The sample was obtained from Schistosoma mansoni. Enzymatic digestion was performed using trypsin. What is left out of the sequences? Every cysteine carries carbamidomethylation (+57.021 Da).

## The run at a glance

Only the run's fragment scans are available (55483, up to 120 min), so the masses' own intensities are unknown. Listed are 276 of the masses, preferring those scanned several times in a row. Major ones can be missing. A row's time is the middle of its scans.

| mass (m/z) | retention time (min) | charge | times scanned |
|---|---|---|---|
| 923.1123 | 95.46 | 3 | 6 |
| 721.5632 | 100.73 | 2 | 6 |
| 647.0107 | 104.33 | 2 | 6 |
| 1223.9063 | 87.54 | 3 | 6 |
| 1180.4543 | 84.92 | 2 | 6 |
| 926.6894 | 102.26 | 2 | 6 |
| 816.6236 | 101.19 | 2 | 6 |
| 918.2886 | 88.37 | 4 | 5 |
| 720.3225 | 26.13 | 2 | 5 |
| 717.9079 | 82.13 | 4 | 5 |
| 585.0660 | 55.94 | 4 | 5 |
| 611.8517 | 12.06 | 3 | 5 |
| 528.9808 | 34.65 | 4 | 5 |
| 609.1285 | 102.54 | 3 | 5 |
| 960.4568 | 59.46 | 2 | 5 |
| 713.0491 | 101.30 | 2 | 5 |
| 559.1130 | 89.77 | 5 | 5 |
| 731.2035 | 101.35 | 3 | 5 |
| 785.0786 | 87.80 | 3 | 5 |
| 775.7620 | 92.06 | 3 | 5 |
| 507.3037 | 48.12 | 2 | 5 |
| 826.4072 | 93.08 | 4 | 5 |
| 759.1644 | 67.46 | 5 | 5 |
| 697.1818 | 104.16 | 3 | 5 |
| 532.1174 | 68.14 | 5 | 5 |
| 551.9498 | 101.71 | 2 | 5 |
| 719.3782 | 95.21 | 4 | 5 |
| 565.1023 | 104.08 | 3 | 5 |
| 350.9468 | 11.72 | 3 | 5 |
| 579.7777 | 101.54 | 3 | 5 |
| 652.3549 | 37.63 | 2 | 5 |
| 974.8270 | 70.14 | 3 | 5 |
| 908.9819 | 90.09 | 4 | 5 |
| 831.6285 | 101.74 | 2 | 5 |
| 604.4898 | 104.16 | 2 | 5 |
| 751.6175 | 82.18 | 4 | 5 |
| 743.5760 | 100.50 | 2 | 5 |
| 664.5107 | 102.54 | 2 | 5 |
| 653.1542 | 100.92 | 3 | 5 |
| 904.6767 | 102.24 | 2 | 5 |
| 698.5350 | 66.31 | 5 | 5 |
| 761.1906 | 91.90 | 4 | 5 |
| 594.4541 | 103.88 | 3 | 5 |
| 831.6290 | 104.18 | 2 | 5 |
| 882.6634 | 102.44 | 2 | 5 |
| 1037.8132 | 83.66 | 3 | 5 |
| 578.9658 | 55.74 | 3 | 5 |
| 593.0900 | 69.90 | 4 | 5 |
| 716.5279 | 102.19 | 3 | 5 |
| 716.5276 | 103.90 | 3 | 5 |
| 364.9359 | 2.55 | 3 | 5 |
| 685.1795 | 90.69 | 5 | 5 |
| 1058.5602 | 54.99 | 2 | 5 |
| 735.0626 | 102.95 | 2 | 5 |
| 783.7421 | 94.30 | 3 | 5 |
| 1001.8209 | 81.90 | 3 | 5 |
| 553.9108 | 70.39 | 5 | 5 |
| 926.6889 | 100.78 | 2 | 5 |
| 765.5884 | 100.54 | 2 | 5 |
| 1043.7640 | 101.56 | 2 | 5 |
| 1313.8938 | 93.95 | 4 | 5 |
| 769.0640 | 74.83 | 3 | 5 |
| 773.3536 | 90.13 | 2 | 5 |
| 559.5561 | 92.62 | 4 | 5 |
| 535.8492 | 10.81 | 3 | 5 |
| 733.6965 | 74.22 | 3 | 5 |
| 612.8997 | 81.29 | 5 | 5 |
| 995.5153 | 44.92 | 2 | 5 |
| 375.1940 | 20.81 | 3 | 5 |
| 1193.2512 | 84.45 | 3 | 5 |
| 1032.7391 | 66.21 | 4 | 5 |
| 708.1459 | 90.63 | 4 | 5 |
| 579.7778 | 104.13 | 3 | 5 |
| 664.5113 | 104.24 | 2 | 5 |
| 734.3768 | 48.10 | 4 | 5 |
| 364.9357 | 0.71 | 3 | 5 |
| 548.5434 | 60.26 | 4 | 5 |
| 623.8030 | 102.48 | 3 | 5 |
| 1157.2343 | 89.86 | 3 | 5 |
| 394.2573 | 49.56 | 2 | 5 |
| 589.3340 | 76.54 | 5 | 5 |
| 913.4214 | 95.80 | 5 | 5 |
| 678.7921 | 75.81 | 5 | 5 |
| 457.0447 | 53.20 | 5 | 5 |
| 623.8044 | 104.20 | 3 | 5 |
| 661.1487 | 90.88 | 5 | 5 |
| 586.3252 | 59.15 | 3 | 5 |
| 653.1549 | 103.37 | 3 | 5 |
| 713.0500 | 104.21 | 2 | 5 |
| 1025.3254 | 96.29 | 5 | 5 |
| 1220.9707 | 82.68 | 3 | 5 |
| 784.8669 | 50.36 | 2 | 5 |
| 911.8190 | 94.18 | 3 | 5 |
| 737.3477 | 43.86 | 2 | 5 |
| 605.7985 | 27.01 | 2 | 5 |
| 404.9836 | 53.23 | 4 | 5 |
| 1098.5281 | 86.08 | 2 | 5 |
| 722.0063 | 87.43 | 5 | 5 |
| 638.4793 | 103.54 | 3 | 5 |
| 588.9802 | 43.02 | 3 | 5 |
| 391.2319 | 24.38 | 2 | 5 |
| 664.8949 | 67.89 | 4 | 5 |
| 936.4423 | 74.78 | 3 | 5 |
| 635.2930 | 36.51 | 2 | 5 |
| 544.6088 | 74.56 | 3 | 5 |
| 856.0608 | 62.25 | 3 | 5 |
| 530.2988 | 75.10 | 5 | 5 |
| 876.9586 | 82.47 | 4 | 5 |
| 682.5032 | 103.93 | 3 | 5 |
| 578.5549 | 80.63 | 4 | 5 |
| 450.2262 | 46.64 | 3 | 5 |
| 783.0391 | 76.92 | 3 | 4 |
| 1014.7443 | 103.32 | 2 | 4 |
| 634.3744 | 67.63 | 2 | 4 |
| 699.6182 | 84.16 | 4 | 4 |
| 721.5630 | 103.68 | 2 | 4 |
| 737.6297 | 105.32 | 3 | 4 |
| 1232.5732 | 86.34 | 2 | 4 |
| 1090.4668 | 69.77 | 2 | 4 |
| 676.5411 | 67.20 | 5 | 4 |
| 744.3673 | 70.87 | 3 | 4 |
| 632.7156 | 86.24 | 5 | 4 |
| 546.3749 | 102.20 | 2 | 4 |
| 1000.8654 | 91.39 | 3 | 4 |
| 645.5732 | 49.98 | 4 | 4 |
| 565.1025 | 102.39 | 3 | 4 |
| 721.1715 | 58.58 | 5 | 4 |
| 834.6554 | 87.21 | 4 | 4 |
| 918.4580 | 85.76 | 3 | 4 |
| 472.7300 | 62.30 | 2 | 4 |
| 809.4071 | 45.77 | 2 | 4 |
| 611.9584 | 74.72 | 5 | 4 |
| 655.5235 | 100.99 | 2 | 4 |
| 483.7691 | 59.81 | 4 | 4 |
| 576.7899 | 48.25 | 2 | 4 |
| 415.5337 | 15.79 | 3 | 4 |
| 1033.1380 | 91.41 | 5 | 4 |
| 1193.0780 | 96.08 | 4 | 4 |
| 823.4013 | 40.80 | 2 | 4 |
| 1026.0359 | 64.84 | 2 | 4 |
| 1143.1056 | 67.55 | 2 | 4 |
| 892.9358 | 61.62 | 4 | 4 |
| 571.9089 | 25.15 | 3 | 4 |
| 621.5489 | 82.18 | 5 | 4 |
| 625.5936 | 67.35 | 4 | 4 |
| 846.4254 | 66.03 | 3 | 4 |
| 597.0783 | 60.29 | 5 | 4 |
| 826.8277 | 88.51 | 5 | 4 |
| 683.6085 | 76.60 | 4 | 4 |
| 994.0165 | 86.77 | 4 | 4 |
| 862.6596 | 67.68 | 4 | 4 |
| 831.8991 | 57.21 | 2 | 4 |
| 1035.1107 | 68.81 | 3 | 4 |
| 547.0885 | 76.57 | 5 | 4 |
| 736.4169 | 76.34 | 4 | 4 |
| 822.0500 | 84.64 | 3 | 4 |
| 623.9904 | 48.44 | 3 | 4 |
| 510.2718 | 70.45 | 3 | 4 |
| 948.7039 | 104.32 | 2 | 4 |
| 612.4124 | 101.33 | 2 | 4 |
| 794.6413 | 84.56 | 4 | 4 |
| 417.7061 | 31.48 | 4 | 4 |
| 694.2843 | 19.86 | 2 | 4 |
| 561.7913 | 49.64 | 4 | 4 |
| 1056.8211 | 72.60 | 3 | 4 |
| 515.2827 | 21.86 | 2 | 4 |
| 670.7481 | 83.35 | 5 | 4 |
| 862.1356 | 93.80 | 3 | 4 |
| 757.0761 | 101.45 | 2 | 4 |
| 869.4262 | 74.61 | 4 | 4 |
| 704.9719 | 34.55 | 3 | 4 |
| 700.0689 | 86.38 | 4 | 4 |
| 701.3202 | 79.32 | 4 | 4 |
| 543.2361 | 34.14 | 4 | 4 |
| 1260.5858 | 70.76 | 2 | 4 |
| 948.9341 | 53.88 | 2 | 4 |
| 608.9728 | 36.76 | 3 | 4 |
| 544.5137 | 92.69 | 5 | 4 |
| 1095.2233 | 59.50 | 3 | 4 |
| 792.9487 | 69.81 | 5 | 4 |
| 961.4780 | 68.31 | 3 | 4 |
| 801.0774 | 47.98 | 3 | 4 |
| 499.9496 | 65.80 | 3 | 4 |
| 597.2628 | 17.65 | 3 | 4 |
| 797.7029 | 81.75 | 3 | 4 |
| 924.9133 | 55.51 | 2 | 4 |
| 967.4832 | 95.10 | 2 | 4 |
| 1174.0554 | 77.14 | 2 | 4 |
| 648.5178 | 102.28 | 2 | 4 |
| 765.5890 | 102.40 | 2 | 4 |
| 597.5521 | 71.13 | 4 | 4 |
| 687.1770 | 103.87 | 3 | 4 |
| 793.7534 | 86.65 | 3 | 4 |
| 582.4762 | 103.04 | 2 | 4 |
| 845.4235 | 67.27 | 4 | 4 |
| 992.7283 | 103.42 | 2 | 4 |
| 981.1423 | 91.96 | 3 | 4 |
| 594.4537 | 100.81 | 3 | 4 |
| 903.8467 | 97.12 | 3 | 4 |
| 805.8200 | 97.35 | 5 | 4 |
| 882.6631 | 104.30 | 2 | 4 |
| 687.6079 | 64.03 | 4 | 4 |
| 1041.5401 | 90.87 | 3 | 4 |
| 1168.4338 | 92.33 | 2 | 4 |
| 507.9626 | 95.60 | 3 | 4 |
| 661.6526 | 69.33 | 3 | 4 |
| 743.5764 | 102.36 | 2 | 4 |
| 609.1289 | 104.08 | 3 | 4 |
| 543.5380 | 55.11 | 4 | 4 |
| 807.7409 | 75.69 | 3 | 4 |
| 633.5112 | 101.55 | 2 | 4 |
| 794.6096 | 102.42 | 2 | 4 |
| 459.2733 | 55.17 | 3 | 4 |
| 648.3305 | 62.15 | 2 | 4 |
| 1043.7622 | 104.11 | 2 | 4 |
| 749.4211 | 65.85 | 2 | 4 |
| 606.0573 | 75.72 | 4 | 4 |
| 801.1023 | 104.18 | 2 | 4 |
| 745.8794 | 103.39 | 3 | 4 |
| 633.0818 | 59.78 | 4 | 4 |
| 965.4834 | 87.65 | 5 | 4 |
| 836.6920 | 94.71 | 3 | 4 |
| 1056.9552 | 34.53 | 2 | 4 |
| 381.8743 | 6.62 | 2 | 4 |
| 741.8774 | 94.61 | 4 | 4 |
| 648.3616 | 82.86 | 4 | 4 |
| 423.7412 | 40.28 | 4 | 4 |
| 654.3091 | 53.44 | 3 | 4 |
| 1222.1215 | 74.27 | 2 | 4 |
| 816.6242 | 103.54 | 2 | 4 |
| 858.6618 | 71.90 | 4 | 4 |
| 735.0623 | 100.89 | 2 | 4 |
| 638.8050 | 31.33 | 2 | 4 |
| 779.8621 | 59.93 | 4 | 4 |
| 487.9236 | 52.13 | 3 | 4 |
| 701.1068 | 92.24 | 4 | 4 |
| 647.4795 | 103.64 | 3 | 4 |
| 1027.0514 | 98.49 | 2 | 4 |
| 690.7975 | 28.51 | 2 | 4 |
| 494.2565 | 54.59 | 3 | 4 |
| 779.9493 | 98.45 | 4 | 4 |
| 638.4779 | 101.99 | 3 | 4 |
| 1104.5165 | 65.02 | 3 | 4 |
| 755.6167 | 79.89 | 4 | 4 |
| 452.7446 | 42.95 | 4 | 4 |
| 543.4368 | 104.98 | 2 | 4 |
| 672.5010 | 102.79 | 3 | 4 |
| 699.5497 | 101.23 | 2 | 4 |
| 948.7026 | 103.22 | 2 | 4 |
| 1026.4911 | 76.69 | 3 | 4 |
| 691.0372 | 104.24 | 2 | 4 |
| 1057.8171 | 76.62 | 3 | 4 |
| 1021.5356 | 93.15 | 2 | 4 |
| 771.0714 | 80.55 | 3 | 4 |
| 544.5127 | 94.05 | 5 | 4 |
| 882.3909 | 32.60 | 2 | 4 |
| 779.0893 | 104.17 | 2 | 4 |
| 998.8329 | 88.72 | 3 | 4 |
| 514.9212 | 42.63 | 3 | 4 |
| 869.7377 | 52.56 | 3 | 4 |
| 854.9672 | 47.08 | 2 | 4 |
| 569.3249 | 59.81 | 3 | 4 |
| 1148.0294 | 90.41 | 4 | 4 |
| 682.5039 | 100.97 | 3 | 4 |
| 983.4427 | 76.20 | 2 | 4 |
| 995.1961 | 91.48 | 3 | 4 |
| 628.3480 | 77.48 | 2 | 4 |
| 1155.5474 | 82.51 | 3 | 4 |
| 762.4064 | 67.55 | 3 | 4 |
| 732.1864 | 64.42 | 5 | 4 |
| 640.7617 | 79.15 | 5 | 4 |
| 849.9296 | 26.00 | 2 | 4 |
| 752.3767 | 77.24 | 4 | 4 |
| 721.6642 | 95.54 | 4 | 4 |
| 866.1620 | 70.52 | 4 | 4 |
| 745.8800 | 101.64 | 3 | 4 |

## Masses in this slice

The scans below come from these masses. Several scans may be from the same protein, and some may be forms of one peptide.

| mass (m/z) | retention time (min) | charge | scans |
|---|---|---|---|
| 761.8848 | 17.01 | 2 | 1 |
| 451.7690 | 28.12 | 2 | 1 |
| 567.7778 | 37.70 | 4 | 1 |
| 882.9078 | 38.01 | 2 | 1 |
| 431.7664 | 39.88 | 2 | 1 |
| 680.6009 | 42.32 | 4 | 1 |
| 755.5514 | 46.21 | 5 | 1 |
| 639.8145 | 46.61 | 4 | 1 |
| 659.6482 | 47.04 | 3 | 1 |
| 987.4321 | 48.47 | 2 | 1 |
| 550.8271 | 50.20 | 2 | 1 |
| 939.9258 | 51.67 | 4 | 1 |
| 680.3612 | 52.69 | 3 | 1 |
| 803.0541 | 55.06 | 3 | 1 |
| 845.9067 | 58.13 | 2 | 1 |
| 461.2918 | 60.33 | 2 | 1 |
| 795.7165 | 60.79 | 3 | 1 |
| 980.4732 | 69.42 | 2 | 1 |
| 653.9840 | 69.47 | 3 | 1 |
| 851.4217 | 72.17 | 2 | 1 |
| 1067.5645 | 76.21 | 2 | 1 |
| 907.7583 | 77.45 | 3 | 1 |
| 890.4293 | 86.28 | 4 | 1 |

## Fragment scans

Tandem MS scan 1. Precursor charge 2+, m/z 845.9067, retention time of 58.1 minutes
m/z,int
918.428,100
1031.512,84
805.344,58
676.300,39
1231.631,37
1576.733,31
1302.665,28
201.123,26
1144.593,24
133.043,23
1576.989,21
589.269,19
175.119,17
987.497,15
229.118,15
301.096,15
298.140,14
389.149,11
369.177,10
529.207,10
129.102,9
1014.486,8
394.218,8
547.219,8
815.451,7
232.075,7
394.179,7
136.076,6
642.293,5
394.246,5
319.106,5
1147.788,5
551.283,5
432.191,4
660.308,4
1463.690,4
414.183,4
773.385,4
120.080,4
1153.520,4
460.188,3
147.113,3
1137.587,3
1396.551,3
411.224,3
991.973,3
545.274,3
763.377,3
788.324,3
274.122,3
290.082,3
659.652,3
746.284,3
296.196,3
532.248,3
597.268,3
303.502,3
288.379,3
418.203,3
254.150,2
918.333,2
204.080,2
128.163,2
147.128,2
Peak labels:
  175.119 y1
  418.203 y3
  532.248 y4
  589.269 y5
  676.300 y6
  805.344 y7
  918.428 y8
  1031.512 y9
  1144.593 y10
  1231.631 y11
  1302.665 y12
  229.118 b2
  389.149 b3
  460.188 b4
  547.219 b5
  660.308 b6
  773.385 b7
  788.324 y7-NH3
  1014.486 y9-NH3
  529.207 b5-H2O
  642.293 b6-H2O
  201.123 a2
  432.191 a4
  204.080 CA-CO internal
  232.075 CA internal
  274.122 IC internal
  301.096 CAS-H2O internal
  319.106 CAS internal
  133.043 imm. C(cam)
Candidate: DICASLLLESGNNER
Confidence: confident

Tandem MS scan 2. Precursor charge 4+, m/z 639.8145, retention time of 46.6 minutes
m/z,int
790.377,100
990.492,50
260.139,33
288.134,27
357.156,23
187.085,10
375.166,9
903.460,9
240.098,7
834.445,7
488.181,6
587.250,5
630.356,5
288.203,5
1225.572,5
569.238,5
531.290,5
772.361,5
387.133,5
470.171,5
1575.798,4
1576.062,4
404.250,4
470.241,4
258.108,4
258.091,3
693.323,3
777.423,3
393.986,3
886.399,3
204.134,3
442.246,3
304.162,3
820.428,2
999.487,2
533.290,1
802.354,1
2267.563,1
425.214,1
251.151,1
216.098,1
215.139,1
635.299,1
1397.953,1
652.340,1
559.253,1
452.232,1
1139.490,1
Peak labels:
  304.162 y2
  635.299 y5
  772.361 y6
  886.399 y7
  999.487 y8
  1225.572 y10
  802.354 b7
Candidate: EKDNSDLINTLSPELNHTTEER with an M+1 precursor
Confidence: fairly confident

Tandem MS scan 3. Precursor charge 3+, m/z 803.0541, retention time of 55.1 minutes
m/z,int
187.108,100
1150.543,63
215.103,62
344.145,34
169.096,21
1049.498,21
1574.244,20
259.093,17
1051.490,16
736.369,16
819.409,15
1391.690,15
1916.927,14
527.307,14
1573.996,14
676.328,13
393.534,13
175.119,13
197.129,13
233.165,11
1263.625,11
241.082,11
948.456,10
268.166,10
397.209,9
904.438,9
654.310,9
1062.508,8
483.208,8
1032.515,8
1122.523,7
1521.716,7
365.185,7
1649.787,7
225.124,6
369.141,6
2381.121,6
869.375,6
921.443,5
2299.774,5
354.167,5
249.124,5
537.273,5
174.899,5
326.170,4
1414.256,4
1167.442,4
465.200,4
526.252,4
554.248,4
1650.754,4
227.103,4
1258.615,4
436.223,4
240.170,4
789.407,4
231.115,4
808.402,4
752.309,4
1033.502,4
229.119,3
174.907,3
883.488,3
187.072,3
Peak labels:
  527.307 y4
  819.409 y6
  948.456 y7
  1049.498 y8
  1150.543 y9
  1263.625 y10
  1391.690 y11
  1649.787 y13
  1916.927 y16
  1032.515 y17²⁺
  215.103 b2
  344.145 b3
  1122.523 b19-NH3²⁺
  187.108 a2
  169.096 PA internal
  229.119 VE internal
  241.082 EE-H2O internal
  259.093 EE internal
  268.166 PAV internal
  397.209 PAVE internal
  526.252 PAVEE internal
  654.310 PAVEEQ internal
Candidate: DVEFPAVEEQITTEYESHRK
Confidence: confident

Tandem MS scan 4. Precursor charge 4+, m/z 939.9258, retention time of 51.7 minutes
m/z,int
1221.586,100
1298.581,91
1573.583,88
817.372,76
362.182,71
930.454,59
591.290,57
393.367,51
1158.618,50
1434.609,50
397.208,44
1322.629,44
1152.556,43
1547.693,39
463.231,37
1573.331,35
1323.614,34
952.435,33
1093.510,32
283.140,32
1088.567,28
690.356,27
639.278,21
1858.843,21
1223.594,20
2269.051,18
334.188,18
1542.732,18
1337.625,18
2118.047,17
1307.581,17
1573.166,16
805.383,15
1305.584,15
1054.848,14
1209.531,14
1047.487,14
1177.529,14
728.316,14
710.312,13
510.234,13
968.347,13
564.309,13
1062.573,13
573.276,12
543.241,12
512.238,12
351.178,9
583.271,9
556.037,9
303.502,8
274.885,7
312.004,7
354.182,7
Peak labels:
  397.208 y3
  512.238 y4
  583.271 y5
  817.372 y7
  930.454 y8
  1093.510 y9
  1221.586 y11
  1322.629 y12
  362.182 b3
  463.231 b4
  591.290 b5
  690.356 b6
  805.383 b7
  1047.487 b9
  1305.584 b11
  1434.609 b12
  1547.693 b13
  573.276 b5-H2O
  1209.531 b21-NH3²⁺
  334.188 a3
  351.178 HNV internal
Candidate: (-17.03)-QLHTQVDQNEEEIHNVPSESHTGAYISFADYSK
Confidence: fairly confident

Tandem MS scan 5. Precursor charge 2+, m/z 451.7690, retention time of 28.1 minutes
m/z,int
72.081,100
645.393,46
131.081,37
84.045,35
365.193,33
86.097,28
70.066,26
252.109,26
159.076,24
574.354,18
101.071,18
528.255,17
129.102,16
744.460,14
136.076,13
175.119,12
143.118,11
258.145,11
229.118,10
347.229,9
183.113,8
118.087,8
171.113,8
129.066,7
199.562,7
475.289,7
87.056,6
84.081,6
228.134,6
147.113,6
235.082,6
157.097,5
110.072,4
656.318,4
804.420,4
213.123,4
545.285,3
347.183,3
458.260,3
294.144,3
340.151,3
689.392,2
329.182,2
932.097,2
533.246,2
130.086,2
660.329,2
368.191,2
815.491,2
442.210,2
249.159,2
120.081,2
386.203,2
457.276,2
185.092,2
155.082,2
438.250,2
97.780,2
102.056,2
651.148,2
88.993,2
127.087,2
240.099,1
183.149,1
Peak labels:
  147.113 y1
  347.229 y3
  475.289 y4
  574.354 y5
  645.393 y6
  744.460 y7
  815.491 y8
  159.076 b2
  258.145 b3
  329.182 b4
  129.102 y1-H2O
  130.086 y1-NH3
  457.276 y4-H2O
  458.260 y4-NH3
  131.081 a2
  143.118 AV-CO internal
  171.113 AV internal
  228.134 VQ internal
  386.203 AVQS internal
  72.081 imm. V
  84.045 imm. Q-NH3
  84.081 imm. K-NH3
  86.097 imm. L/I
  101.071 imm. Q
Candidate: SAVAVQSLK
Confidence: confident

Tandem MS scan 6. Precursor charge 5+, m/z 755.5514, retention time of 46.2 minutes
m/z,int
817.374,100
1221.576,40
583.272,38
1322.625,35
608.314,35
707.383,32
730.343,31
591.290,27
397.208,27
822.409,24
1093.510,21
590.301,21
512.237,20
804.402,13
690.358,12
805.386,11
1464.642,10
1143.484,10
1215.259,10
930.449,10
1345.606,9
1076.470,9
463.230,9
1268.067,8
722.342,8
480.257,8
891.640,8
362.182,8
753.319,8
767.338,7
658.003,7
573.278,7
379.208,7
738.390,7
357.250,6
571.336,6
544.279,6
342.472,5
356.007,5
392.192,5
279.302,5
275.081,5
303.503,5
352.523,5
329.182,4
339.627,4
Against scan 4, the neutral mass is about 17.05 Da heavier. The peaks in common include scan 4's y3, y4, y5, y7, y8, y9, y11 and y12.
Peak labels:
  397.208 y3
  512.237 y4
  583.272 y5
  730.343 y6
  817.374 y7
  930.449 y8
  1093.510 y9
  1221.576 y11
  1322.625 y12
  379.208 b3
  480.257 b4
  608.314 b5
  707.383 b6
  822.409 b7
  362.182 b3-NH3
  463.230 b4-NH3
  590.301 b5-H2O
  591.290 b5-NH3
  690.358 b6-NH3
  804.402 b7-H2O
  805.386 b7-NH3
  1268.067 b22-H2O²⁺
  329.182 TQV internal
Candidate: QLHTQVDQNEEEIHNVPSESHTGAYISFADYSK
Confidence: fairly confident

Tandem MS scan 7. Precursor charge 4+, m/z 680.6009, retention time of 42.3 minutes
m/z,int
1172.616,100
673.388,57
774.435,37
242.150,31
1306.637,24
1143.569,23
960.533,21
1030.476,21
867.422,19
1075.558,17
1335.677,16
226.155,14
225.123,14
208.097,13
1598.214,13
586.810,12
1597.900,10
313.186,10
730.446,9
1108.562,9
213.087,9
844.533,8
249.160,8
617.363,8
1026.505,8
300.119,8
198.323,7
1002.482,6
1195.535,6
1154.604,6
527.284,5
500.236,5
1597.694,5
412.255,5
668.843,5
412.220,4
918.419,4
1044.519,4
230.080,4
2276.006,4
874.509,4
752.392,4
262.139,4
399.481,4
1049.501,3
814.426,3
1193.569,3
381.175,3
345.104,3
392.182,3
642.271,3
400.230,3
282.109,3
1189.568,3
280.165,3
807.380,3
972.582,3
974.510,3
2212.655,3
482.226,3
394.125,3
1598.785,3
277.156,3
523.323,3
Peak labels:
  262.139 y2
  673.388 y6
  774.435 y7
  960.533 y9
  1075.558 y10
  1172.616 y11
  586.810 y11²⁺
  1335.677 y12
  242.150 b2
  1108.562 b10
  1154.604 y11-H2O
  225.123 b2-NH3
  213.087 PD internal
  226.155 PK internal
  249.160 YL-CO internal
  277.156 YL internal
  282.109 PDS-H2O internal
  300.119 PDS internal
  313.186 PSK internal
  345.104 NDD internal
  392.182 DYL internal
  394.125 DDY internal
  412.220 PTVN internal
  412.255 PSKV internal
  500.236 PDSVT internal
  523.323 PKPTV internal
  527.284 PSKVD internal
  642.271 PTVNDD internal
Candidate: LQPKPTVNDDYLYPDSVTPSKVDK
Confidence: fairly confident

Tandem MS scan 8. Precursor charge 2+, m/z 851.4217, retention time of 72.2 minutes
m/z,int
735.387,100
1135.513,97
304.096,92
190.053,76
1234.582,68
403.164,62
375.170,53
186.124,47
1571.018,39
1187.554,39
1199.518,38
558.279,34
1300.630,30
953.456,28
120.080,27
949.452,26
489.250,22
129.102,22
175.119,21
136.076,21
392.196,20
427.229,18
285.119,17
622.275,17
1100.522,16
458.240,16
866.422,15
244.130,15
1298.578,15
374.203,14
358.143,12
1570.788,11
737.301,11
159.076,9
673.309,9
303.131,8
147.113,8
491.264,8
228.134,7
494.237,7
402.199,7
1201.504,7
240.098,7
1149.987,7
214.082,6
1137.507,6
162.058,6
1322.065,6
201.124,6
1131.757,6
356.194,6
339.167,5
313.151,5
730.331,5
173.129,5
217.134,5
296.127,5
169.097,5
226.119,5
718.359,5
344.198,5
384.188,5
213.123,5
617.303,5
Peak labels:
  147.113 y1
  392.196 y3
  491.264 y4
  735.387 y6
  866.422 y7
  953.456 y8
  1100.522 y9
  1187.554 y10
  1300.630 y11
  159.076 b2
  303.131 b4
  402.199 b5
  129.102 y1-H2O
  375.170 y3-NH3
  718.359 y6-NH3
  285.119 b4-H2O
  384.188 b5-H2O
  949.452 b10-H2O
  374.203 a5
  226.119 SGV-H2O internal
  244.130 SGV internal
  344.198 PFV internal
  458.240 PFVN internal
  120.080 imm. F
Candidate: ASSGVLSFSMPFVNMK
Confidence: confident

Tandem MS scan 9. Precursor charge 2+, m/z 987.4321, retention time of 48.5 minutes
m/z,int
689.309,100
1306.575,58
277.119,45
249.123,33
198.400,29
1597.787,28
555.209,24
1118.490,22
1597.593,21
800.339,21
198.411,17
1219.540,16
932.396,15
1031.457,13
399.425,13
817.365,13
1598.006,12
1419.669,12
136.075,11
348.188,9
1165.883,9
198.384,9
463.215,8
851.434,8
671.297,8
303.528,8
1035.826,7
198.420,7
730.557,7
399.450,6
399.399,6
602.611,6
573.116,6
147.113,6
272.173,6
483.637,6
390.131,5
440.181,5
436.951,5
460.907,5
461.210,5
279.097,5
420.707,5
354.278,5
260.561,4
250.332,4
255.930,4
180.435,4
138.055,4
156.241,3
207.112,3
Peak labels:
  147.113 y1
  348.188 y4
  463.215 y5
  689.309 y7
  817.365 y8
  932.396 y9
  1031.457 y10
  1118.490 y11
  1219.540 y12
  1306.575 y13
  1419.669 y14
  277.119 b2
  440.181 b3
  555.209 b4
  671.297 y7-H2O
  800.339 y8-NH3
  249.123 a2
  279.097 YD internal
  136.075 imm. Y
Candidate: FEYDISTSVDQPEN(+0.98)GSGK
Confidence: confident

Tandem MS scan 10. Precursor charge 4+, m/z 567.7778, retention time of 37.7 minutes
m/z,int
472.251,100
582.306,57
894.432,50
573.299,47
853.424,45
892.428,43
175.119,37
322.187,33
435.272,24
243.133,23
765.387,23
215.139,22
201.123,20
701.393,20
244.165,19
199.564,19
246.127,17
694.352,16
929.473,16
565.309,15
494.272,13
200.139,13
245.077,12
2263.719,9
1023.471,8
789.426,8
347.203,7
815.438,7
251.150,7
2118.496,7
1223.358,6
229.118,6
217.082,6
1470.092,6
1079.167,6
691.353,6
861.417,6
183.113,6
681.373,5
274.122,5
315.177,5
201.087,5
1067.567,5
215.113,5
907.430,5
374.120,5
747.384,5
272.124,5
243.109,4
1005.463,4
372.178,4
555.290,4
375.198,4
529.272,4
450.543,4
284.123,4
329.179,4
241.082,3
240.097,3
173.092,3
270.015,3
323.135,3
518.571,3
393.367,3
Peak labels:
  175.119 y1
  375.198 y3
  472.251 y4
  573.299 y5
  701.393 y6
  815.438 y7
  929.473 y8
  322.187 b3
  435.272 b4
  582.306 b5
  681.373 b6
  853.424 b8
  555.290 y5-H2O
  789.426 b8-CH4SO
  173.092 AE-CO internal
  201.087 AE internal
  201.123 DI-CO internal
  217.082 DE-CO internal
  229.118 DI internal
  245.077 DE internal
  251.150 IH internal
  272.124 VGD internal
  374.120 DEE internal
Candidate: AIHLM(+15.99)VGDIDEENNKTPAER
Confidence: confident

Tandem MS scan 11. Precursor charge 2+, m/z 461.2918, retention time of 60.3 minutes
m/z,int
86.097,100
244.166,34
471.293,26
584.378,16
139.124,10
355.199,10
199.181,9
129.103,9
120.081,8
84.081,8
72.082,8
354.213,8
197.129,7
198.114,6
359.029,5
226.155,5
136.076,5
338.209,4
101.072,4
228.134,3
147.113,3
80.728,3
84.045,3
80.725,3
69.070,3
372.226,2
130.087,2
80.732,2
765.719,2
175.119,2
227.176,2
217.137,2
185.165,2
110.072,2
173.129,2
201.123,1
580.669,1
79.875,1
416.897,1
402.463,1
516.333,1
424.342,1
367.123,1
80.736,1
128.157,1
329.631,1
Peak labels:
  147.113 y1
  244.166 y2
  372.226 y3
  471.293 y4
  584.378 y5
  338.209 b3
  129.103 y1-H2O
  130.087 y1-NH3
  226.155 y2-H2O
  354.213 y3-H2O
  355.199 y3-NH3
  84.045 a1
  197.129 a2
  199.181 IL-CO internal
  227.176 IL internal
  228.134 VQ internal
  72.082 imm. V
  84.081 imm. K-NH3
  86.097 imm. L/I
  101.072 imm. Q
Candidate: (-17.03)-QILIVQPK
Confidence: confident

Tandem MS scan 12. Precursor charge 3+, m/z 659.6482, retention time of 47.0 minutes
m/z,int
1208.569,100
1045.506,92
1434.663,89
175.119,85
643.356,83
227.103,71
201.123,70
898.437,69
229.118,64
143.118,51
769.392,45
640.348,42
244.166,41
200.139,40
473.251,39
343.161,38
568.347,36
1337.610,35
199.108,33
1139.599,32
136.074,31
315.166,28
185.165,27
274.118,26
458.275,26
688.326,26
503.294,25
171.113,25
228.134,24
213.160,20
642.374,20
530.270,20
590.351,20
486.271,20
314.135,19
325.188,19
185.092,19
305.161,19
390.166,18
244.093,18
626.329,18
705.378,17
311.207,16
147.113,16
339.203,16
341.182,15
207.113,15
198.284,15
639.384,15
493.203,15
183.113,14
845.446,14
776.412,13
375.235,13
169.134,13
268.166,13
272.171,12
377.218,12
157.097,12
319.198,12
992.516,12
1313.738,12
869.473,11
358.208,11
Peak labels:
  175.119 y1
  375.235 y3
  503.294 y4
  640.348 y5
  769.392 y6
  898.437 y7
  1045.506 y8
  1434.663 y11
  229.118 b2
  343.161 b3
  358.208 y3-NH3
  486.271 y4-NH3
  201.123 a2
  315.166 a3
  157.097 SP-CO internal
  185.092 SP internal
  199.108 PE-CO internal
  200.139 NI-CO internal
  227.103 PE internal
  228.134 NI internal
  244.093 EN internal
  314.135 SPE internal
  390.166 PEY internal
  136.074 imm. Y
Candidate: VENISPEYFEEHQSLR
Confidence: confident

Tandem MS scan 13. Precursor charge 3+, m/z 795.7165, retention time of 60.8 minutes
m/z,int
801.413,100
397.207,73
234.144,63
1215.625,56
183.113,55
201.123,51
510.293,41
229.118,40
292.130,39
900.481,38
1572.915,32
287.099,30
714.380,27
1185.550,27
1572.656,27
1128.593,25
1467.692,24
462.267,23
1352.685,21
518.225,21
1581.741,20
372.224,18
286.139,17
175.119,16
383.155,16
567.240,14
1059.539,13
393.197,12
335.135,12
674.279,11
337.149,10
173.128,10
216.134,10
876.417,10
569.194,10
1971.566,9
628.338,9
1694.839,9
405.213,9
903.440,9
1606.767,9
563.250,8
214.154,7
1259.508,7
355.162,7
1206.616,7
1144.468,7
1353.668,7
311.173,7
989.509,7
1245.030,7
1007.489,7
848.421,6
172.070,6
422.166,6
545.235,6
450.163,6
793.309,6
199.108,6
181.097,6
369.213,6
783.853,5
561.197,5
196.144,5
Peak labels:
  234.144 y2
  397.207 y3
  199.108 y3²⁺
  510.293 y4
  714.380 y6
  801.413 y7
  900.481 y8
  1128.593 y10
  1215.625 y11
  1352.685 y12
  1581.741 y14
  1694.839 y15
  229.118 b2
  286.139 b3
  563.250 b5
  216.134 y2-H2O
  903.440 y16-NH3²⁺
  383.155 b4-NH3
  545.235 b5-H2O
  674.279 b6-NH3
  201.123 a2
  172.070 GN internal
  287.099 DGN internal
  292.130 YQ internal
  335.135 GNY internal
  405.213 YQI internal
  450.163 DGNY internal
Candidate: LDGNYQINDHSDLVSGFLYSK
Confidence: confident

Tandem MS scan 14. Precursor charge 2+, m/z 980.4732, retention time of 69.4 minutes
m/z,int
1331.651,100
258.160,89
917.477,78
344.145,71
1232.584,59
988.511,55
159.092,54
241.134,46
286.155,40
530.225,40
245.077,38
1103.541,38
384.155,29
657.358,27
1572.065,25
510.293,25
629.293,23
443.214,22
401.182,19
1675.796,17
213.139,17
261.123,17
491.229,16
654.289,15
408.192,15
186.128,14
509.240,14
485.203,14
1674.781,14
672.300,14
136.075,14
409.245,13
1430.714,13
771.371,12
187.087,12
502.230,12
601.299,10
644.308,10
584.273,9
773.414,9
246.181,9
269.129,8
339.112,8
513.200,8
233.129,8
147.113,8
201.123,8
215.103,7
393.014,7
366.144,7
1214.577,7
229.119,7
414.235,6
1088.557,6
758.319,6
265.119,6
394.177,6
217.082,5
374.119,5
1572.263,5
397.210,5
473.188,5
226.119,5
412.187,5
Peak labels:
  147.113 y1
  246.181 y2
  409.245 y3
  510.293 y4
  657.358 y5
  917.477 y7
  988.511 y8
  1103.541 y9
  1232.584 y10
  1331.651 y11
  1430.714 y12
  1674.781 y14
  286.155 b2
  401.182 b3
  530.225 b4
  629.293 b5
  1214.577 y10-H2O
  258.160 a2
  502.230 a4
  601.299 a5
  201.123 EV-CO internal
  215.103 VD internal
  217.082 DE-CO internal
  229.119 EV internal
  233.129 PY-CO internal
  245.077 DE internal
  261.123 PY internal
  265.119 TY internal
  344.145 VDE internal
  394.177 YFT-H2O internal
  408.192 PYF internal
  412.187 YFT internal
  443.214 VDEV internal
  509.240 PYFT internal
  672.300 PYFTY internal
  771.371 PYFTYV internal
  136.075 imm. Y
  159.092 imm. W
  1675.796 y14 M+1
Candidate: WVDEVVEDAPYFTYVK
Confidence: confident

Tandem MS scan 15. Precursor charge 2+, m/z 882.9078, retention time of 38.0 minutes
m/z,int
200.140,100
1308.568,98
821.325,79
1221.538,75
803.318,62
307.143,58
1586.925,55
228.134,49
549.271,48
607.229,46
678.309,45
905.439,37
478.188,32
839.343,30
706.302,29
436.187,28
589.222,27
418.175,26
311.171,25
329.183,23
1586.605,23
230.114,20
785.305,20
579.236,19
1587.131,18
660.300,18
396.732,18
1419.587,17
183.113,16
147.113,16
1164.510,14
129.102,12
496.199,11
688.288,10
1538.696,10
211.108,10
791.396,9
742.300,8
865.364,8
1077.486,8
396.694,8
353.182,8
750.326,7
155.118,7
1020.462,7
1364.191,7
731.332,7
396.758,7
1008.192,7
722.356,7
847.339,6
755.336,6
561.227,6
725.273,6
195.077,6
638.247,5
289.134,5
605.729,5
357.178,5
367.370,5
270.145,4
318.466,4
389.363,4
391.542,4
Peak labels:
  147.113 y1
  307.143 y2
  436.187 y3
  549.271 y4
  678.309 y5
  791.396 y6
  905.439 y7
  1020.462 y8
  1077.486 y9
  1164.510 y10
  1221.538 y11
  1308.568 y12
  228.134 b2
  329.183 b3
  129.102 y1-H2O
  289.134 y2-H2O
  418.175 y3-H2O
  660.300 y5-H2O
  1419.587 y13-NH3
  211.108 b2-NH3
  311.171 b3-H2O
  200.140 a2
  230.114 TQ internal
  357.178 NLE internal
Candidate: NLTQSGSGDNLELECK
Confidence: confident

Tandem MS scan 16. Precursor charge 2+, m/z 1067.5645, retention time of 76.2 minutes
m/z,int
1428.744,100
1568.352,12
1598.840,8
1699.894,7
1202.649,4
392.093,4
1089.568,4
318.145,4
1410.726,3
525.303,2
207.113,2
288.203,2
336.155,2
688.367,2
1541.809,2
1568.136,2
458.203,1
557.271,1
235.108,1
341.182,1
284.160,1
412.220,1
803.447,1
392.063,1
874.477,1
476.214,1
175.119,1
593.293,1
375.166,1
Peak labels:
  175.119 y1
  288.203 y2
  803.447 y6
  874.477 y7
  1089.568 y9
  1202.649 y10
  1428.744 y12
  1541.809 y13
  1598.840 y14
  1699.894 y15
  235.108 b2
  336.155 b3
  593.293 b6
  1410.726 y12-H2O
  318.145 b3-H2O
  688.367 b7-H2O
  207.113 a2
Candidate: AYTVTGIPEINTAWLSEIR
Confidence: confident

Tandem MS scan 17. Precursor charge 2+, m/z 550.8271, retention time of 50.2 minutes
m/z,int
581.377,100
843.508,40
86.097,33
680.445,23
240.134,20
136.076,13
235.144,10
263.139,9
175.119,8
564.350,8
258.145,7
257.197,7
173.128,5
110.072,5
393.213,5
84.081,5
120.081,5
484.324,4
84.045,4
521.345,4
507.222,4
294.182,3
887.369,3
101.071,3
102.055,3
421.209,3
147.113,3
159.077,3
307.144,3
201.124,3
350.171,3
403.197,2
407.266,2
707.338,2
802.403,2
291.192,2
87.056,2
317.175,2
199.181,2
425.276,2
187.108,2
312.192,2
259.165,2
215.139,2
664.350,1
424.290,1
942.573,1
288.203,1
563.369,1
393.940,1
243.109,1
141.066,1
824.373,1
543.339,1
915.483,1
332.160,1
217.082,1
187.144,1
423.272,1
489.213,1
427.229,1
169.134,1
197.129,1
Peak labels:
  175.119 y1
  288.203 y2
  484.324 y4
  581.377 y5
  291.192 y5²⁺
  680.445 y6
  843.508 y7
  942.573 y8
  159.077 b2
  258.145 b3
  421.209 b4
  564.350 y5-NH3
  141.066 b2-H2O
  240.134 b3-H2O
  403.197 b4-H2O
  393.213 a4
  169.134 VP-CO internal
  187.108 SV internal
  197.129 VP internal
  235.144 VY-CO internal
  263.139 VY internal
  294.182 VPP internal
  332.160 SVY-H2O internal
  350.171 SVY internal
  407.266 PPVL internal
  86.097 imm. L/I
  136.076 imm. Y
Candidate: ASVYVPPVLR
Confidence: confident

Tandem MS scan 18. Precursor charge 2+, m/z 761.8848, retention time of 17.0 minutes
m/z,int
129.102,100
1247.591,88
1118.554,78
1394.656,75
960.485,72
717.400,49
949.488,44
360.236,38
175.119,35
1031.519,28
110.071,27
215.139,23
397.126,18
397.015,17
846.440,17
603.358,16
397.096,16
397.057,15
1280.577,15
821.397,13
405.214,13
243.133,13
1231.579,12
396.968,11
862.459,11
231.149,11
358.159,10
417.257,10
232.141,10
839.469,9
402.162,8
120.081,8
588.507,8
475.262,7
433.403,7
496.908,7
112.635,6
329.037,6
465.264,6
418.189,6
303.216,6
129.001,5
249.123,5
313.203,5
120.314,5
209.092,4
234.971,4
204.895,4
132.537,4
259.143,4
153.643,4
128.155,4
Peak labels:
  175.119 y1
  303.216 y2
  417.257 y3
  603.358 y5
  717.400 y6
  846.440 y7
  960.485 y8
  1031.519 y9
  1118.554 y10
  1247.591 y11
  1394.656 y12
  405.214 b3
  259.143 b2-NH3
  402.162 ESAN internal
  120.081 imm. F
Candidate: KFESANENSVNKR
Confidence: confident

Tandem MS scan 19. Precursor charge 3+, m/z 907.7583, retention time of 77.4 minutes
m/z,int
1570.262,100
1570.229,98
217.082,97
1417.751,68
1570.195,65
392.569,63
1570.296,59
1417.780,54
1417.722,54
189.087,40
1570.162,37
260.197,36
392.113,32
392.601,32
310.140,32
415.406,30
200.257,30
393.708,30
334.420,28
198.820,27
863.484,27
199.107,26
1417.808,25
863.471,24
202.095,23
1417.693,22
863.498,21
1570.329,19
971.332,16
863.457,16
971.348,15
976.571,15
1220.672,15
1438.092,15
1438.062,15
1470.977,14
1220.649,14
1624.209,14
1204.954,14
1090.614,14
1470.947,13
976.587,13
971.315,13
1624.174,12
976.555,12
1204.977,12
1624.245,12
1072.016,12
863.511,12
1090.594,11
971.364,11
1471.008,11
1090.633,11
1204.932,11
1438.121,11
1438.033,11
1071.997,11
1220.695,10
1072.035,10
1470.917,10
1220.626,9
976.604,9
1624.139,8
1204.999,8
Peak labels:
  260.197 y2
  863.484 y7
  976.571 y8
  1090.614 y9
  1417.751 y12
  217.082 b2
  971.332 b8
  189.087 a2
Candidate: SEEYDEM(+15.99)AYAVPTENIDIDLFLK
Confidence: fairly confident

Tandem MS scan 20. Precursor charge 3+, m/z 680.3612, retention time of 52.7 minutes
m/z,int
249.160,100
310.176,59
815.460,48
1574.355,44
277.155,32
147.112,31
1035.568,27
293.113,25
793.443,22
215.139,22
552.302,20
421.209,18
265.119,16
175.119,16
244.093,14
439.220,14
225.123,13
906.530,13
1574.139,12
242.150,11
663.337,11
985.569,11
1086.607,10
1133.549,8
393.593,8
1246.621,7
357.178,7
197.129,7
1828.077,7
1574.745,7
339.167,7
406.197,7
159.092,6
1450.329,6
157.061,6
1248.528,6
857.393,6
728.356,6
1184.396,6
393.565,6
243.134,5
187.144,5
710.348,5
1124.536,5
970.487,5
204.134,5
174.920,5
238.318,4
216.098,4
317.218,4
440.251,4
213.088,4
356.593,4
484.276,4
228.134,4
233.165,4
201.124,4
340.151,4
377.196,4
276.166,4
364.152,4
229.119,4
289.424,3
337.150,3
Peak labels:
  147.112 y1
  310.176 y2
  439.220 y3
  552.302 y4
  793.443 y6
  906.530 y7
  1035.568 y8
  277.155 b2
  406.197 b3
  1133.549 b9
  1246.621 b10
  421.209 y3-H2O
  663.337 y5-NH3
  249.160 a2
  215.139 EL-CO internal
  216.098 NE-CO internal
  225.123 EL-H2O internal
  228.134 LN internal
  242.150 IQ internal
  243.134 EL internal
  244.093 NE internal
  265.119 YE-CO internal
  293.113 YE internal
  339.167 ELN-H2O internal
  357.178 ELN internal
  484.276 EIIQ internal
Candidate: IYELNENKEIIQLEYK
Confidence: confident

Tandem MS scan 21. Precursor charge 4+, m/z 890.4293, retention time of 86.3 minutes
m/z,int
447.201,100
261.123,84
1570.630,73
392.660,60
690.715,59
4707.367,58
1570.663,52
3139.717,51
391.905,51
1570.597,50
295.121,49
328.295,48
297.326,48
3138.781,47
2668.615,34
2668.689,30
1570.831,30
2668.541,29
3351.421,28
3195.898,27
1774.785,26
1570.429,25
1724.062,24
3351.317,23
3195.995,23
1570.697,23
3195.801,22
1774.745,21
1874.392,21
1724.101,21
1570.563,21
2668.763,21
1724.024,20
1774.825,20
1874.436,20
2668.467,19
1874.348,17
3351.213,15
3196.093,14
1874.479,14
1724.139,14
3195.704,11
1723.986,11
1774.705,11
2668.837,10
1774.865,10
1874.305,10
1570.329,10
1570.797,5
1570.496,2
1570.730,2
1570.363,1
Peak labels: none made
Candidate: no confident match

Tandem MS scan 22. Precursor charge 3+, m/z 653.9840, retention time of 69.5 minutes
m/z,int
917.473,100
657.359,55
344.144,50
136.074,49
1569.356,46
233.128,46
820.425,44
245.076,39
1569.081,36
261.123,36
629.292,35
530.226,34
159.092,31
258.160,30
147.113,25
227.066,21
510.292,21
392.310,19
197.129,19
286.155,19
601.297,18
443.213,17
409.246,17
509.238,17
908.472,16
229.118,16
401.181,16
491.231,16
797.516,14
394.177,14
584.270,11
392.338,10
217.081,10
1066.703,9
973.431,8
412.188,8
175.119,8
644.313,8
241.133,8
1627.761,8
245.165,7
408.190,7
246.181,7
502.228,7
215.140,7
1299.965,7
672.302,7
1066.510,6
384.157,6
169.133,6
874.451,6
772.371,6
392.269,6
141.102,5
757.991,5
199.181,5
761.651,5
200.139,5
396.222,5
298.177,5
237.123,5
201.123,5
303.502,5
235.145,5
The same neutral mass as scan 14, at another charge and at about the same time. Shared peaks include that scan's b4, b5, y1, y2, y3, y4, y5 and y7.
Peak labels:
  147.113 y1
  246.181 y2
  409.246 y3
  510.292 y4
  657.359 y5
  820.425 y6
  917.473 y7
  286.155 b2
  401.181 b3
  530.226 b4
  629.292 b5
  258.160 a2
  502.228 a4
  601.297 a5
  201.123 EV-CO internal
  217.081 DE-CO internal
  227.066 DE-H2O internal
  229.118 EV internal
  233.128 PY-CO internal
  245.076 DE internal
  261.123 PY internal
  344.144 VDE internal
  394.177 YFT-H2O internal
  408.190 PYF internal
  412.188 YFT internal
  443.213 VDEV internal
  509.238 PYFT internal
  672.302 PYFTY internal
  136.074 imm. Y
  159.092 imm. W
Candidate: WVDEVVEDAPYFTYVK
Confidence: confident

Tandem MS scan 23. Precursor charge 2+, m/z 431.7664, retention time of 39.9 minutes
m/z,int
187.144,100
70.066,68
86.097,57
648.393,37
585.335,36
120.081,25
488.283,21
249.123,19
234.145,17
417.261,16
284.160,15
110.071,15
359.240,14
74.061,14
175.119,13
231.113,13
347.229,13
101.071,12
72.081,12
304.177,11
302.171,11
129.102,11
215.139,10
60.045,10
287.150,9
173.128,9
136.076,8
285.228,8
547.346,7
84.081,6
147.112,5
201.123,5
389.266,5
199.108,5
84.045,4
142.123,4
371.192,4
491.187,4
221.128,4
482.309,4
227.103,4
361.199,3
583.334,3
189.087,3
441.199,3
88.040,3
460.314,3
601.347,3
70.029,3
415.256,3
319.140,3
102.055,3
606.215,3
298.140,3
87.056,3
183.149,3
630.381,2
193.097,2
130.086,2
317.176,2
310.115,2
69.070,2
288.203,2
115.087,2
Peak labels:
  147.112 y1
  234.145 y2
  347.229 y3
  460.314 y4
  547.346 y5
  648.393 y6
  215.139 b2
  129.102 y1-H2O
  130.086 y1-NH3
  630.381 y6-H2O
  74.061 a1
  187.144 a2
  284.160 ITS-H2O internal
  302.171 ITS internal
  415.256 ITSI internal
  60.045 imm. S
  84.081 imm. K-NH3
  86.097 imm. L/I
Candidate: TITSILSK
Confidence: confident

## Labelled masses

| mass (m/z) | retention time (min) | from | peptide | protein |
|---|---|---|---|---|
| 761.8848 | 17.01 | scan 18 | KFESANENSVNKR | Eukaryotic translation initiation factor 2A (A0A5K4EYW3) |
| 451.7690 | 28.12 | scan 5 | SAVAVQSLK | Eukaryotic translation initiation factor 2A (A0A5K4EYW3) |
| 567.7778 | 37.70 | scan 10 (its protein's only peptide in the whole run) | AIHLM(+15.99)VGDIDEENNKTPAER | Putative neuronal calcium sensor (G4V5N3) (rests on one peptide) |
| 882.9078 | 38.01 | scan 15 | NLTQSGSGDNLELECK | Putative rhoptry associated membrane antigen (A0A3Q0KHA7) |
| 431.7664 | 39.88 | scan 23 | TITSILSK | Putative rhoptry associated membrane antigen (A0A3Q0KHA7) |
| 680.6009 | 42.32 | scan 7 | LQPKPTVNDDYLYPDSVTPSKVDK | Putative rhoptry associated membrane antigen (A0A3Q0KHA7) |
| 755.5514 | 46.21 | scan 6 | QLHTQVDQNEEEIHNVPSESHTGAYISFADYSK | Putative rhoptry associated membrane antigen (A0A3Q0KHA7) |
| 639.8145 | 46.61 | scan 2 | EKDNSDLINTLSPELNHTTEER with an M+1 precursor | Putative rhoptry associated membrane antigen (A0A3Q0KHA7) |
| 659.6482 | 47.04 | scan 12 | VENISPEYFEEHQSLR | Putative rhoptry associated membrane antigen (A0A3Q0KHA7) |
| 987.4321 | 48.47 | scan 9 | FEYDISTSVDQPEN(+0.98)GSGK | Putative rhoptry associated membrane antigen (A0A3Q0KHA7) |
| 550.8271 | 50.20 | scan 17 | ASVYVPPVLR | Eukaryotic translation initiation factor 2A (A0A5K4EYW3) |
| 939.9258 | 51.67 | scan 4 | (-17.03)-QLHTQVDQNEEEIHNVPSESHTGAYISFADYSK | Putative rhoptry associated membrane antigen (A0A3Q0KHA7) |
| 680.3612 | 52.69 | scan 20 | IYELNENKEIIQLEYK | Eukaryotic translation initiation factor 2A (A0A5K4EYW3) |
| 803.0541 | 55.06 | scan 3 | DVEFPAVEEQITTEYESHRK | Putative rhoptry associated membrane antigen (A0A3Q0KHA7) |
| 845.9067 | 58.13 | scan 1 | DICASLLLESGNNER | Dopamine N-acetyltransferase-like (G4LYW8) |
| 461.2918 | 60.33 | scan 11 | (-17.03)-QILIVQPK | Putative rhoptry associated membrane antigen (A0A3Q0KHA7) |
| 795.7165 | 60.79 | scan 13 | LDGNYQINDHSDLVSGFLYSK | Dopamine N-acetyltransferase-like (G4LYW8) |
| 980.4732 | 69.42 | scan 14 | WVDEVVEDAPYFTYVK | ethanolamine-phosphate cytidylyltransferase (A0A3Q0KQW9) |
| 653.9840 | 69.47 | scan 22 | WVDEVVEDAPYFTYVK | ethanolamine-phosphate cytidylyltransferase (A0A3Q0KQW9) |
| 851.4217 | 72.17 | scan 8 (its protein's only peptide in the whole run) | ASSGVLSFSMPFVNMK | Putative ww domain-binding protein 2 (WBP-2) (A0A3Q0KEK9) (rests on one peptide) |
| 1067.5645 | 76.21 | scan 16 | AYTVTGIPEINTAWLSEIR | Chitinase domain-containing protein 1 (A0A3Q0KPD1) |
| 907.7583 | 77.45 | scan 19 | SEEYDEM(+15.99)AYAVPTENIDIDLFLK | Chitinase domain-containing protein 1 (A0A3Q0KPD1) |
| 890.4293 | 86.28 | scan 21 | unassigned | - |

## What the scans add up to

- Scans 1 and 13: 2 peptides of Dopamine N-acetyltransferase-like (G4LYW8). These scans cover residues 43-63 and 166-180 of its 280 residues.
- Scans 2, 3, 4, 6, 7, 9, 11, 12, 15 and 23: 9 peptides of Putative rhoptry associated membrane antigen (A0A3Q0KHA7). These scans cover residues 80-95, 355-447, 607-622, 744-767, 854-861 and 869-876 of its 901 residues.
- Scans 5, 17, 18 and 20: 4 peptides of Eukaryotic translation initiation factor 2A (A0A5K4EYW3). These scans cover residues 13-28, 450-472 and 475-483 of its 616 residues.
- Scans 16 and 19: 2 peptides of Chitinase domain-containing protein 1 (A0A3Q0KPD1). These scans cover residues 34-56 and 113-131 of its 390 residues.